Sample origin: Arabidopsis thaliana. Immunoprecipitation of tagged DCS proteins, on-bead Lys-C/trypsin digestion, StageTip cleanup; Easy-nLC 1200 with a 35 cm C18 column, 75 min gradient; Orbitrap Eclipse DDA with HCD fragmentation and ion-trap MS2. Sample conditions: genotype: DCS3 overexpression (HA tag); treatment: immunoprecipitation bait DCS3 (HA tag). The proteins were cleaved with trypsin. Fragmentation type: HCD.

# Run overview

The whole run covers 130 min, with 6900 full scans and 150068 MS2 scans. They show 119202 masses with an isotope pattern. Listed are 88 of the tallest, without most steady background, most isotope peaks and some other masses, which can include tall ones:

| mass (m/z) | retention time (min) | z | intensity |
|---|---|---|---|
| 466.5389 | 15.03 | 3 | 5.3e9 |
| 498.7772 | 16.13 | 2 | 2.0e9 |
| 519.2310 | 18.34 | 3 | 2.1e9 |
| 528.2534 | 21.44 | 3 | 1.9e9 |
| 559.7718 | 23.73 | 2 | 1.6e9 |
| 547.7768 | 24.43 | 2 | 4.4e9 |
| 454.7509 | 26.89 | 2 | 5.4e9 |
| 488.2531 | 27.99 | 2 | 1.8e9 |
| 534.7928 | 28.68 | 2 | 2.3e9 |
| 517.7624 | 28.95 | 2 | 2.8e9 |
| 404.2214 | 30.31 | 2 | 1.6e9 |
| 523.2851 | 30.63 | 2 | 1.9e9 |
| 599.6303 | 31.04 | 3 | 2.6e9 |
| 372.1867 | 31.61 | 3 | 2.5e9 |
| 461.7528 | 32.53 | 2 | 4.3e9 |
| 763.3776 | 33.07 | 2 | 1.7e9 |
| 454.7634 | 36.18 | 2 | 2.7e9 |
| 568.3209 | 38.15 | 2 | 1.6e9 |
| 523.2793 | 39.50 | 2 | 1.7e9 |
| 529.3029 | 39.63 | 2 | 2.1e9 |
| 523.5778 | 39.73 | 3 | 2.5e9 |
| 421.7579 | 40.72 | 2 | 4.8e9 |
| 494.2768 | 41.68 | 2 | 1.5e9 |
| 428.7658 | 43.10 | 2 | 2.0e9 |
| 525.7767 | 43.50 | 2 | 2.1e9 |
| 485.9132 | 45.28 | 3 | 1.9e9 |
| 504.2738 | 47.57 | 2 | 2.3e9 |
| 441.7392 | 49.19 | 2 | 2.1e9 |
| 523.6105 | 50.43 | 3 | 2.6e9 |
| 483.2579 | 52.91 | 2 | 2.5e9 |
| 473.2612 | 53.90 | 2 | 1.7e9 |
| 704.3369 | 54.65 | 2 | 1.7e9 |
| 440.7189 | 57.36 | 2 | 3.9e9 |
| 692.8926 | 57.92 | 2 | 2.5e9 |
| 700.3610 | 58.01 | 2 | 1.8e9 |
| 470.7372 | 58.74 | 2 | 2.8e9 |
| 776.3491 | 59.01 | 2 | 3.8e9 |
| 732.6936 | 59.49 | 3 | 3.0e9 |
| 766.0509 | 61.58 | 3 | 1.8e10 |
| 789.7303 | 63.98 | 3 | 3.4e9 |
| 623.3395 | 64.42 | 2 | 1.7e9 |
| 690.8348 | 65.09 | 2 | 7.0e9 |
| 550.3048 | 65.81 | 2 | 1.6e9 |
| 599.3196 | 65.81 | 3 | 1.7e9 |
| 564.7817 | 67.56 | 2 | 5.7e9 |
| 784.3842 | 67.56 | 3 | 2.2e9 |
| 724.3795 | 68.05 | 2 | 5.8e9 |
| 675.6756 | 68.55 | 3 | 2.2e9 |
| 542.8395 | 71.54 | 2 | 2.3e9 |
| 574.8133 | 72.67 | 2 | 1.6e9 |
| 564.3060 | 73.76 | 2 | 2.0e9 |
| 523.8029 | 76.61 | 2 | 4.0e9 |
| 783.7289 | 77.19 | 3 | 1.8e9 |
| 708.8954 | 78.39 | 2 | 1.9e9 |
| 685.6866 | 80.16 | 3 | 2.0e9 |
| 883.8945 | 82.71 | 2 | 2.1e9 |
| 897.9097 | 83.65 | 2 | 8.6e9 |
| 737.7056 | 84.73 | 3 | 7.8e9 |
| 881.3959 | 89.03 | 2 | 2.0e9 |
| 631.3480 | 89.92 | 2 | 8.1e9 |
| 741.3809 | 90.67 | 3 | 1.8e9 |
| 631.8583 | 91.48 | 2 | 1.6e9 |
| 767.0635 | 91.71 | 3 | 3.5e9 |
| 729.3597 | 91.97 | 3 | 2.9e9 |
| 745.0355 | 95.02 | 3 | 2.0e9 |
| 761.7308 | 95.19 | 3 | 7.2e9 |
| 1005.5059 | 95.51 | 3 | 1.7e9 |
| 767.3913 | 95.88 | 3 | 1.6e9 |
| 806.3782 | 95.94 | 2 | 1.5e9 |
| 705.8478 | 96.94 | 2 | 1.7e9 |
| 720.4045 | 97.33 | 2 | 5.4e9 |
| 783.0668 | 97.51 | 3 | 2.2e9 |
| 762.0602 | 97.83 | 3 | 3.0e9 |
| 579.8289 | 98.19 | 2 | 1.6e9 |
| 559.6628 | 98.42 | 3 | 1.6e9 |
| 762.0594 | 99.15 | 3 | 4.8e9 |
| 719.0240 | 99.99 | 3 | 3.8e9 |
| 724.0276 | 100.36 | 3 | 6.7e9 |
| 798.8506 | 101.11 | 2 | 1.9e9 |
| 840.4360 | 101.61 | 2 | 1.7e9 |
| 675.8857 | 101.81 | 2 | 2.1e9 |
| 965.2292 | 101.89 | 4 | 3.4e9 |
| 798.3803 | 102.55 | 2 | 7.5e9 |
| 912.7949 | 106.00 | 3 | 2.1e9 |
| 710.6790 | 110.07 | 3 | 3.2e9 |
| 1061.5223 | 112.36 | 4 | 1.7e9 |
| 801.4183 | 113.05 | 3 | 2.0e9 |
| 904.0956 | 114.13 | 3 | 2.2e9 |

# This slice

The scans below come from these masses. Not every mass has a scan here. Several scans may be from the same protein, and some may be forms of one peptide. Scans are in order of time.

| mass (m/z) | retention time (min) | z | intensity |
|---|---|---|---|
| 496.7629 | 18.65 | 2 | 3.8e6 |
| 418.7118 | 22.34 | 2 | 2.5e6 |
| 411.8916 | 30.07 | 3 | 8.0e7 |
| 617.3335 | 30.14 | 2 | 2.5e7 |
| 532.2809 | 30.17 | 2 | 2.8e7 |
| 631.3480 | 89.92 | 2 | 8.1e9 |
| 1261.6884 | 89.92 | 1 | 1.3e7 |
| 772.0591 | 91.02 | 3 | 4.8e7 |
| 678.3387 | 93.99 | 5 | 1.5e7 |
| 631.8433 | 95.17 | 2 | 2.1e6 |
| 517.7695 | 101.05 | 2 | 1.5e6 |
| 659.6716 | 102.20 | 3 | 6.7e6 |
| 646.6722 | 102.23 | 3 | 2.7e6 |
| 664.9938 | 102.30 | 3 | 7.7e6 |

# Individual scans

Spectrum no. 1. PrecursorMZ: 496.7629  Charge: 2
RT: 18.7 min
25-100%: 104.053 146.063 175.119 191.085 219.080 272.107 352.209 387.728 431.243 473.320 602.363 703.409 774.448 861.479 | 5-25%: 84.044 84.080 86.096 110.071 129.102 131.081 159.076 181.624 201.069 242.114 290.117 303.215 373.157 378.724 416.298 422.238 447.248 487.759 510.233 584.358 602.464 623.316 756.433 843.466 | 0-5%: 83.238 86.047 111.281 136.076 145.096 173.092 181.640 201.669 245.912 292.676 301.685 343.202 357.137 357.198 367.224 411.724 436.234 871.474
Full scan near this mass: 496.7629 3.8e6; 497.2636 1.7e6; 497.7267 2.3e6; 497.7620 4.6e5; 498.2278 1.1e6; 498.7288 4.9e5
Fragment ions:
* 175.119 = y1
* 303.215 = y2
* 416.298 = y3
* 473.320 = y4
* 602.363 = y5
* 301.685 = y5++
* 703.409 = y6
* 352.209 = y6++
* 774.448 = y7
* 387.728 = y7++
* 861.479 = y8
* 431.243 = y8++
* 219.080 = b2
* 290.117 = b3
* 292.676 = y5-H2O++
* 343.202 = y6-H2O++
* 756.433 = y7-H2O
* 378.724 = y7-H2O++
* 843.466 = y8-H2O
* 422.238 = y8-H2O++
* 201.069 = b2-H2O
* 272.107 = b3-H2O
* 373.157 = b4-H2O
* 191.085 = a2
* 487.759 = precursor-H2O++
* 131.081 = internal SA-CO
* 145.096 = internal AT-CO
* 159.076 = internal SA
* 173.092 = internal AT
* 84.044 = imm(E-H2O)
* 84.080 = imm(K-NH3)
* 86.096 = imm(L/I)
* 104.053 = imm(M)
Best candidate: MSATEGLKR, 0.99

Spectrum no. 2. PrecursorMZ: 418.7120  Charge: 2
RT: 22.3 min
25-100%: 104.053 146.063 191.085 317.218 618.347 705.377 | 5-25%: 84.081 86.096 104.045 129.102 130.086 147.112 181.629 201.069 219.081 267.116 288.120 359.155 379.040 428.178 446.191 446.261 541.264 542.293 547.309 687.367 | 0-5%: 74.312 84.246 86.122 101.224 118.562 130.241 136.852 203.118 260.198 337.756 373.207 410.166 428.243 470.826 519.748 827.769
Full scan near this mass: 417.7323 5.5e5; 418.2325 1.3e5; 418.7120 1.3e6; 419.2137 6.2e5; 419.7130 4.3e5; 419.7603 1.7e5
Against scan 1, this peptide measures about 156.10 Da lighter. Shared peaks include scan 1's b2. Shifted by that mass: that scan's y2 to 147.112 (y1 here), y3 to 260.198 (y2 here), y4 to 317.218 (y3 here), y5 to 446.261 (y4 here), y6 to 547.309 (y5 here).
Fragment ions:
* 147.112 = y1
* 260.198 = y2
* 317.218 = y3
* 446.261 = y4
* 547.309 = y5
* 618.347 = y6
* 705.377 = y7
* 219.081 = b2
* 129.102 = y1-H2O
* 130.086 = y1-NH3
* 687.367 = y7-H2O
* 201.069 = b2-H2O
* 191.085 = a2
* 288.120 = internal TEG
* 359.155 = internal ATEG
* 84.081 = imm(K-NH3)
* 86.096 = imm(L/I)
* 104.053 = imm(M)
Best candidate: MSATEGLK, 0.99

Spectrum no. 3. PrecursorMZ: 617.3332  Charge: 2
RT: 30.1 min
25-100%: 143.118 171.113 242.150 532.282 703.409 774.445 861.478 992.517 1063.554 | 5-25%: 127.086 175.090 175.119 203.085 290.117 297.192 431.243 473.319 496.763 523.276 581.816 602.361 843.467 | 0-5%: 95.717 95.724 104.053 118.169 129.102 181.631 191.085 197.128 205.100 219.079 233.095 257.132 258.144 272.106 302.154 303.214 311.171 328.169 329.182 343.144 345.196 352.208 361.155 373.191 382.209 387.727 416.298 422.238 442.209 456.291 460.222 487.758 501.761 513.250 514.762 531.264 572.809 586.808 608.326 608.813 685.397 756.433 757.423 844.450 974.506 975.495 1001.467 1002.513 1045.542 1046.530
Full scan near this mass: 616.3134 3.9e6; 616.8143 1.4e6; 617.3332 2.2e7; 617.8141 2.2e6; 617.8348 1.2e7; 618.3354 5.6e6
Against scan 1, this peptide measures about 241.14 Da heavier. Recurring here: that scan's y4, y5, y6, y6++, y7, y7++, y8 and y8++. Moved by the same mass: that scan's b2 to 460.222 (b5 here), b3 to 531.264 (b6 here).
Fragment ions:
* 175.119 = y1
* 303.214 = y2
* 416.298 = y3
* 473.319 = y4
* 602.361 = y5
* 703.409 = y6
* 352.208 = y6++
* 774.445 = y7
* 387.727 = y7++
* 861.478 = y8
* 431.243 = y8++
* 992.517 = y9
* 496.763 = y9++
* 1063.554 = y10
* 532.282 = y10++
* 581.816 = y11++
* 171.113 = b2
* 242.150 = b3
* 373.191 = b4
* 460.222 = b5
* 531.264 = b6
* 456.291 = y4-NH3
* 685.397 = y6-H2O
* 756.433 = y7-H2O
* 757.423 = y7-NH3
* 843.467 = y8-H2O
* 844.450 = y8-NH3
* 422.238 = y8-H2O++
* 974.506 = y9-H2O
* 975.495 = y9-NH3
* 487.758 = y9-H2O++
* 1045.542 = y10-H2O
* 1046.530 = y10-NH3
* 523.276 = y10-H2O++
* 572.809 = y11-H2O++
* 442.209 = b5-H2O
* 513.250 = b6-H2O
* 143.118 = a2
* 345.196 = a4
* 608.326 = precursor-H2O++
* 175.090 = internal AM-CO
* 191.085 = internal MS-CO
* 203.085 = internal AM
* 219.079 = internal MS
* 272.106 = internal AMS-H2O
* 290.117 = internal AMS
* 302.154 = internal VAM
* 361.155 = internal AMSA
* 104.053 = imm(M)
Best candidate: AVAMSATEGLKR, 0.99

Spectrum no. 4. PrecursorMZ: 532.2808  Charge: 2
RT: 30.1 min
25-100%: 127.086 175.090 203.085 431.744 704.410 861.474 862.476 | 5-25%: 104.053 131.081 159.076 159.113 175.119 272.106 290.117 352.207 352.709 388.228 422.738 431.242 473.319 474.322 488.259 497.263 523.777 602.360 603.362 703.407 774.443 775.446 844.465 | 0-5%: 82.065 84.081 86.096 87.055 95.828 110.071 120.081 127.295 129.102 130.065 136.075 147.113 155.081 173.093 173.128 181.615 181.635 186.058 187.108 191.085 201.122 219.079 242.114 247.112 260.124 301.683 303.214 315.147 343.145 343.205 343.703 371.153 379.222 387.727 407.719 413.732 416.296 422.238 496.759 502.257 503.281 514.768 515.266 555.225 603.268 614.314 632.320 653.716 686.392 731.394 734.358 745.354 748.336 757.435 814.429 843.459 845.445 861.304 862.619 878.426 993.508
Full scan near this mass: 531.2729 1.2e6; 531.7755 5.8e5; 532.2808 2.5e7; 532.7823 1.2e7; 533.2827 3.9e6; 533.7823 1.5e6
Relative to scan 1, the neutral mass is about 71.04 Da heavier. Recurring here: scan 1's y5, y5++, y6, y6++, y7, y7++, y8 and y8++. Shifted by that mass: that scan's b2 to 290.117 (b3 here).
Fragment ions:
* 175.119 = y1
* 303.214 = y2
* 416.296 = y3
* 473.319 = y4
* 602.360 = y5
* 301.683 = y5++
* 703.407 = y6
* 352.207 = y6++
* 774.443 = y7
* 387.727 = y7++
* 861.474 = y8
* 431.242 = y8++
* 496.759 = y9++
* 203.085 = b2
* 290.117 = b3
* 343.205 = y6-H2O++
* 843.459 = y8-H2O
* 422.238 = y8-H2O++
* 272.106 = b3-H2O
* 343.145 = b4-H2O
* 175.090 = a2
* 242.114 = internal SAT-H2O
* 260.124 = internal SAT
* 84.081 = imm(K-NH3)
* 86.096 = imm(L/I)
* 104.053 = imm(M)
Best candidate: AMSATEGLKR, 0.99

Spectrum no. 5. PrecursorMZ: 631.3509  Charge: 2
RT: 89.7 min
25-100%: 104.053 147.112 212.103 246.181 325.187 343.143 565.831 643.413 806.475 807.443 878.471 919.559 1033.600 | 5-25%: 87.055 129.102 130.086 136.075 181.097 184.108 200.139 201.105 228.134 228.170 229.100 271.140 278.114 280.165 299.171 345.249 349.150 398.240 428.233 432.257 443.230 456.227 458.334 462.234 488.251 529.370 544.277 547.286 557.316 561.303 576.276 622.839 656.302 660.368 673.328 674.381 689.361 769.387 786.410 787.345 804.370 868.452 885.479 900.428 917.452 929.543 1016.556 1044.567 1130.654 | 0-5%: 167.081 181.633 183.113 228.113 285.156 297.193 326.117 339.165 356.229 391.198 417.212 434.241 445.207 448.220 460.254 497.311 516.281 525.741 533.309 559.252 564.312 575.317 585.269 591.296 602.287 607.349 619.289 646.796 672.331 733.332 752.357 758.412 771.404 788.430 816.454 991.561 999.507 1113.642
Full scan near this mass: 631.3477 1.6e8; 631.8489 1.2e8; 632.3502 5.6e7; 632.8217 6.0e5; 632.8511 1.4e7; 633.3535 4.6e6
Fragment ions:
* 147.112 = y1
* 246.181 = y2
* 345.249 = y3
* 458.334 = y4
* 529.370 = y5
* 643.413 = y6
* 806.475 = y7
* 919.559 = y8
* 1033.600 = y9
* 1130.654 = y10
* 565.831 = y10++
* 229.100 = b2
* 343.143 = b3
* 456.227 = b4
* 619.289 = b5
* 733.332 = b6
* 804.370 = b7
* 917.452 = b8
* 129.102 = y1-H2O
* 130.086 = y1-NH3
* 228.170 = y2-H2O
* 557.316 = y10-NH3++
* 326.117 = b3-NH3
* 787.345 = b7-NH3
* 900.428 = b8-NH3
* 201.105 = a2
* 428.233 = a4
* 591.296 = a5
* 622.839 = precursor-NH3++
* 184.108 = internal PN-CO
* 200.139 = internal NI-CO
* 212.103 = internal PN
* 228.134 = internal NI
* 278.114 = internal YN
* 299.171 = internal NAL
* 325.187 = internal PNI
* 349.150 = internal YNA
* 391.198 = internal NIY
* 398.240 = internal NALV
* 462.234 = internal IYNA
* 488.251 = internal PNIY
* 673.328 = internal PNIYNA
* 87.055 = imm(N)
* 104.053 = imm(M)
* 136.075 = imm(Y)
Best candidate: MPNIYNALVVK, 0.99

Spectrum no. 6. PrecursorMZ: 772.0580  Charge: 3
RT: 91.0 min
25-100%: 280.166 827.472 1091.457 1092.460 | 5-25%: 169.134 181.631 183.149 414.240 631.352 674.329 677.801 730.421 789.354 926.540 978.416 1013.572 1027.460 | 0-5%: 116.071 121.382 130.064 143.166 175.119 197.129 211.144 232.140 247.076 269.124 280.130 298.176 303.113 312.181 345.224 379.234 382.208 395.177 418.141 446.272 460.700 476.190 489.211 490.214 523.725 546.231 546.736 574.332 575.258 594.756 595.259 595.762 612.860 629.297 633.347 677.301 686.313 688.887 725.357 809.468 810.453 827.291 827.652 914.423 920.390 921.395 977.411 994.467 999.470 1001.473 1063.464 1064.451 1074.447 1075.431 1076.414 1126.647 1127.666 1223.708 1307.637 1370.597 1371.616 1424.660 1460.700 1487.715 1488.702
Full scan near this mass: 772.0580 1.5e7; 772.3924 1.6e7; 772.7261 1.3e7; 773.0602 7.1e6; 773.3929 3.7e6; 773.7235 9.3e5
Fragment ions:
* 175.119 = y1
* 232.140 = y2
* 345.224 = y3
* 446.272 = y4
* 574.332 = y6
* 631.352 = y7
* 730.421 = y8
* 827.472 = y9
* 414.240 = y9++
* 926.540 = y10
* 1013.572 = y11
* 1126.647 = y12
* 1223.708 = y13
* 476.190 = b4
* 575.258 = b5
* 674.329 = b6
* 789.354 = b7
* 395.177 = b7++
* 920.390 = b8
* 460.700 = b8++
* 977.411 = b9
* 489.211 = b9++
* 1091.457 = b10
* 546.231 = b10++
* 594.756 = b11++
* 1487.715 = b14
* 809.468 = y9-H2O
* 810.453 = y9-NH3
* 688.887 = y15-H2O++
* 725.357 = b7-CH4SO
* 1027.460 = b10-CH4SO
* 1074.447 = b10-NH3
* 1370.597 = b13-H2O
* 1371.616 = b13-NH3
* 686.313 = b13-NH3++
* 1063.464 = a10
* 169.134 = internal VP-CO
* 183.149 = internal PL-CO
* 197.129 = internal VP
* 211.144 = internal PL
* 247.076 = internal DM
* 269.124 = internal GNP
* 280.166 = internal PLS-H2O
* 298.176 = internal PLS
* 303.113 = internal MGN
* 382.208 = internal GNPL
* 418.141 = internal DMGN
* 595.259 = b11++ iso1
* 595.762 = b11++ iso2
* 1092.460 = b10 iso1
Best candidate: RGM[Oxidation]DVVDMGNPLSVPVGGATLGR, 0.99

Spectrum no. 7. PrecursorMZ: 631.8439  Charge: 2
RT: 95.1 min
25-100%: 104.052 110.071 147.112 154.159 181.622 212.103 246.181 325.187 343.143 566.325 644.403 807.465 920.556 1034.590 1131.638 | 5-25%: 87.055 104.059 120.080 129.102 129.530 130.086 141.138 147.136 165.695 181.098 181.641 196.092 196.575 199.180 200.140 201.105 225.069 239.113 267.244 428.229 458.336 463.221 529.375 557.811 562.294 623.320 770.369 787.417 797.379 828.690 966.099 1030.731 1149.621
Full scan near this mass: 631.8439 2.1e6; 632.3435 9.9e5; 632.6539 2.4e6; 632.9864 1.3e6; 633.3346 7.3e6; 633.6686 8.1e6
Against scan 5, this peptide measures about 0.99 Da heavier. Recurring here: scan 5's b3, y1, y2, y4 and y5. Shifted by that mass: that scan's y6 to 644.403, y7 to 807.465, y8 to 920.556, y9 to 1034.590, y10 to 1131.638.
Fragment ions:
* 147.112 = y1
* 246.181 = y2
* 458.336 = y4
* 529.375 = y5
* 644.403 = y6
* 807.465 = y7
* 920.556 = y8
* 1034.590 = y9
* 1131.638 = y10
* 566.325 = y10++
* 343.143 = b3
* 129.102 = y1-H2O
* 130.086 = y1-NH3
* 557.811 = y10-NH3++
* 201.105 = a2
* 623.320 = precursor-NH3++
* 212.103 = internal PN
* 325.187 = internal PNI
* 463.221 = internal IYN[Deamidated]A
* 87.055 = imm(N)
* 104.052 = imm(M)
Best candidate: MPNIYN[Deamidated]ALVVK, 0.99

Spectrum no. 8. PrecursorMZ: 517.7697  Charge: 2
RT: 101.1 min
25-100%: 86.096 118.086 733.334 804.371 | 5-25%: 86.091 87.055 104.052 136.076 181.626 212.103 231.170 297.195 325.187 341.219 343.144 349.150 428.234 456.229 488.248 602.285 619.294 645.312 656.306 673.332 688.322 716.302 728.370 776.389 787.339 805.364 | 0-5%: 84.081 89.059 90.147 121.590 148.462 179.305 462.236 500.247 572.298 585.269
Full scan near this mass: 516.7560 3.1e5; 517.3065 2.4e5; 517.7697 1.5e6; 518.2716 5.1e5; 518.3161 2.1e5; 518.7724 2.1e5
Against scan 5, this peptide measures about 227.16 Da lighter. Shared peaks include scan 5's b3, b4, b5, b6 and b7. Moved by the same mass: that scan's y3 to 118.086 (y1 here), y4 to 231.170 (y2 here).
Fragment ions:
* 118.086 = y1
* 231.170 = y2
* 343.144 = b3
* 456.229 = b4
* 619.294 = b5
* 733.334 = b6
* 804.371 = b7
* 716.302 = b6-NH3
* 787.339 = b7-NH3
* 428.234 = a4
* 212.103 = internal PN
* 325.187 = internal PNI
* 349.150 = internal YNA
* 462.236 = internal IYNA
* 488.248 = internal PNIY
* 673.332 = internal PNIYNA
* 86.096 = imm(L/I)
* 87.055 = imm(N)
* 104.052 = imm(M)
* 136.076 = imm(Y)
Best candidate: MPNIYNALV, 0.99

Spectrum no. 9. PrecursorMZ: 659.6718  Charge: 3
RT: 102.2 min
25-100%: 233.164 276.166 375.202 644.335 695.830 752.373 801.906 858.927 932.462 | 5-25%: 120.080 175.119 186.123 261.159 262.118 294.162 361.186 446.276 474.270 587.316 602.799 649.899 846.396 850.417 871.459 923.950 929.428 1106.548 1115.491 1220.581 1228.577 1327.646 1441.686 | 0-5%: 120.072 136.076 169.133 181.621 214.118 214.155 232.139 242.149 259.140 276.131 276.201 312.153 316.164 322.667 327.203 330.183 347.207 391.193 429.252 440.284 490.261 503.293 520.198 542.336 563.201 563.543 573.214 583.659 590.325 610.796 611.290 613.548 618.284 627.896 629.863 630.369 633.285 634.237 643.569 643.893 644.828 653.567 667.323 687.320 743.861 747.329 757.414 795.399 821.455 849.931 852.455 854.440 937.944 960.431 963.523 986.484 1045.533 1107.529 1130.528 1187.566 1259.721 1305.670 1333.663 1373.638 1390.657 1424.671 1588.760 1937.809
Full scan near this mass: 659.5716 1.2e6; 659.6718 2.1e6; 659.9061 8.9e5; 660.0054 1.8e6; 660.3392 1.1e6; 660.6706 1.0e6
Fragment ions:
* 175.119 = y1
* 276.166 = y2
* 391.193 = y3
* 490.261 = y4
* 587.316 = y5
* 294.162 = y5++
* 644.335 = y6
* 757.414 = y7
* 871.459 = y8
* 1107.529 = y10
* 602.799 = y11++
* 667.323 = y12++
* 1390.657 = y13
* 695.830 = y13++
* 752.373 = y14++
* 801.906 = y15++
* 858.927 = y16++
* 932.462 = y17++
* 261.159 = b2
* 375.202 = b3
* 474.270 = b4
* 1106.548 = b10
* 1220.581 = b11
* 1333.663 = b12
* 259.140 = y2-NH3
* 854.440 = y8-NH3
* 1187.566 = y11-NH3
* 1373.638 = y13-NH3
* 687.320 = y13-NH3++
* 743.861 = y14-NH3++
* 849.931 = y16-H2O++
* 850.417 = y16-NH3++
* 923.950 = y17-NH3++
* 852.455 = b8-H2O
* 233.164 = a2
* 347.207 = a3
* 446.276 = a4
* 1305.670 = a12
* 186.123 = internal NV-CO
* 214.118 = internal NV
* 262.118 = internal FN
* 312.153 = internal PVD
* 327.203 = internal NVL
* 361.186 = internal FNV
* 618.284 = internal PVD[Cation:Na]NLG
* 120.080 = imm(F)
Best candidate: IFNVLGEPVDNLGPVDTR plus a sodium ion in place of a proton (+21.982 Da), site not determined, 0.90

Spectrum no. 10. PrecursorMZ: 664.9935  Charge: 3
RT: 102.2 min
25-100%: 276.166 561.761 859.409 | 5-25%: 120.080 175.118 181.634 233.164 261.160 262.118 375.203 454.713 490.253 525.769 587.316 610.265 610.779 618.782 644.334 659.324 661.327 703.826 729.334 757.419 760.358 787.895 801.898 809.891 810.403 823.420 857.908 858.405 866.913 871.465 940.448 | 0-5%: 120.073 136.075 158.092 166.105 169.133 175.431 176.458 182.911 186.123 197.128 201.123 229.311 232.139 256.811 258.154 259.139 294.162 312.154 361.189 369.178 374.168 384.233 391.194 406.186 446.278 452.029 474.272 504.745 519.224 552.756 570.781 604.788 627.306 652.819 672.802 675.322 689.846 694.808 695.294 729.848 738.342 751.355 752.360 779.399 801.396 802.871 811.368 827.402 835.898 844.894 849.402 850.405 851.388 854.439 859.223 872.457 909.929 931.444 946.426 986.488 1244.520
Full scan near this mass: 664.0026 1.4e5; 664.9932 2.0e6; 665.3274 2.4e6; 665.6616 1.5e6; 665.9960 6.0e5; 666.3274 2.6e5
Relative to scan 9, the neutral mass is about 15.97 Da heavier. The peaks in common include that scan's y1, y2, y3, y5, y5++, y6, y7 and y8. Moved by the same mass, divided by the ion's charge: scan 9's y14++ to 760.358, y15++ to 809.891, y16++ to 866.913, y17++ to 940.448.
Fragment ions:
* 175.118 = y1
* 276.166 = y2
* 391.194 = y3
* 587.316 = y5
* 294.162 = y5++
* 644.334 = y6
* 757.419 = y7
* 871.465 = y8
* 986.488 = y9
* 760.358 = y14++
* 809.891 = y15++
* 866.913 = y16++
* 940.448 = y17++
* 261.160 = b2
* 375.203 = b3
* 474.272 = b4
* 811.368 = b7
* 158.092 = y1-NH3
* 258.154 = y2-H2O
* 259.139 = y2-NH3
* 374.168 = y3-NH3
* 627.306 = y6-NH3
* 854.439 = y8-NH3
* 694.808 = y13-H2O++
* 695.294 = y13-NH3++
* 751.355 = y14-H2O++
* 857.908 = y16-H2O++
* 858.405 = y16-NH3++
* 931.444 = y17-H2O++
* 233.164 = a2
* 446.278 = a4
* 659.324 = precursor-NH3+++
* 169.133 = internal PV-CO
* 197.128 = internal PV
* 262.118 = internal FN
* 312.154 = internal PVD
* 361.189 = internal FNV
* 369.178 = internal GPVD
* 120.080 = imm(F)
Best candidate: IFNVLGEPVDNLGPVDTR and a calcium ion in place of two protons (+37.947 Da), position not fixed by the fragments, 0.90

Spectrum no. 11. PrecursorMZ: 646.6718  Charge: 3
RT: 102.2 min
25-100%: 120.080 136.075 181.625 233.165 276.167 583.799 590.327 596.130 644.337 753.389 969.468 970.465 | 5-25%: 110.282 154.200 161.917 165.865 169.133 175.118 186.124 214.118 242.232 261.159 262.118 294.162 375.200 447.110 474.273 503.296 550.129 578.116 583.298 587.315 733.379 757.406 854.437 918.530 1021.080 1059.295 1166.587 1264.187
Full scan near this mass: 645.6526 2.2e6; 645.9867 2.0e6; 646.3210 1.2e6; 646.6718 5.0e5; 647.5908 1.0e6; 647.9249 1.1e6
Relative to scan 9, this peptide measures about 39.00 Da lighter. Shared peaks include scan 9's b3, b4, y1, y2, y5, y5++, y6 and y7. Shifted by that mass, divided by the ion's charge: that scan's y11++ to 583.298.
Fragment ions:
* 175.118 = y1
* 276.167 = y2
* 587.315 = y5
* 294.162 = y5++
* 644.337 = y6
* 757.406 = y7
* 854.437 = y8
* 969.468 = y9
* 583.298 = y11++
* 261.159 = b2
* 375.200 = b3
* 474.273 = b4
* 233.165 = a2
* 120.080 = imm(F)
* 970.465 = y9 iso1
Best candidate: IFNVLGEPVDN[Ammonia-loss]LGPVDTR, 0.75; else anything else, 0.25

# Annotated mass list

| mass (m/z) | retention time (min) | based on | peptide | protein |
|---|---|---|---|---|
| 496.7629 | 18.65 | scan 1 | MSATEGLKR | atpB |
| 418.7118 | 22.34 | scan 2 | MSATEGLK | atpB |
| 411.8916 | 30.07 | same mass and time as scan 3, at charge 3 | AVAMSATEGLKR | atpB |
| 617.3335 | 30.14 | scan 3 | AVAMSATEGLKR | atpB |
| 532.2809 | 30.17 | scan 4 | AMSATEGLKR | atpB |
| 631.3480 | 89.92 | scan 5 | MPNIYNALVVK | atpB |
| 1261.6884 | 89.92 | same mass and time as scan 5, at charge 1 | MPNIYNALVVK | atpB |
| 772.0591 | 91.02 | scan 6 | RGM[Oxidation]DVVDMGNPLSVPVGGATLGR | atpB |
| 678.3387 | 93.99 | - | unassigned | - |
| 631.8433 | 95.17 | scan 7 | MPNIYN[Deamidated]ALVVK | atpB |
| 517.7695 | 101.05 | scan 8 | MPNIYNALV | atpB |
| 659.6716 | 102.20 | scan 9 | IFNVLGEPVDNLGPVDTR plus a sodium ion in place of a proton (+21.982 Da), site not determined | atpB |
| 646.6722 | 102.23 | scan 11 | IFNVLGEPVDN[Ammonia-loss]LGPVDTR (uncertain) | atpB, if the peptide is right |
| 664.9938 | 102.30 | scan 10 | IFNVLGEPVDNLGPVDTR plus a calcium ion in place of two protons (+37.947 Da), site not determined | atpB |

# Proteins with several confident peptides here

- Scans 1, 2, 3, 4, 5, 6, 7, 8, 9 and 10: 8 peptides of ATP synthase subunit beta, chloroplastic (atpB, P19366). These scans cover residues 40-50 and 76-127 of its 498 residues. Scan 11 may belong here too.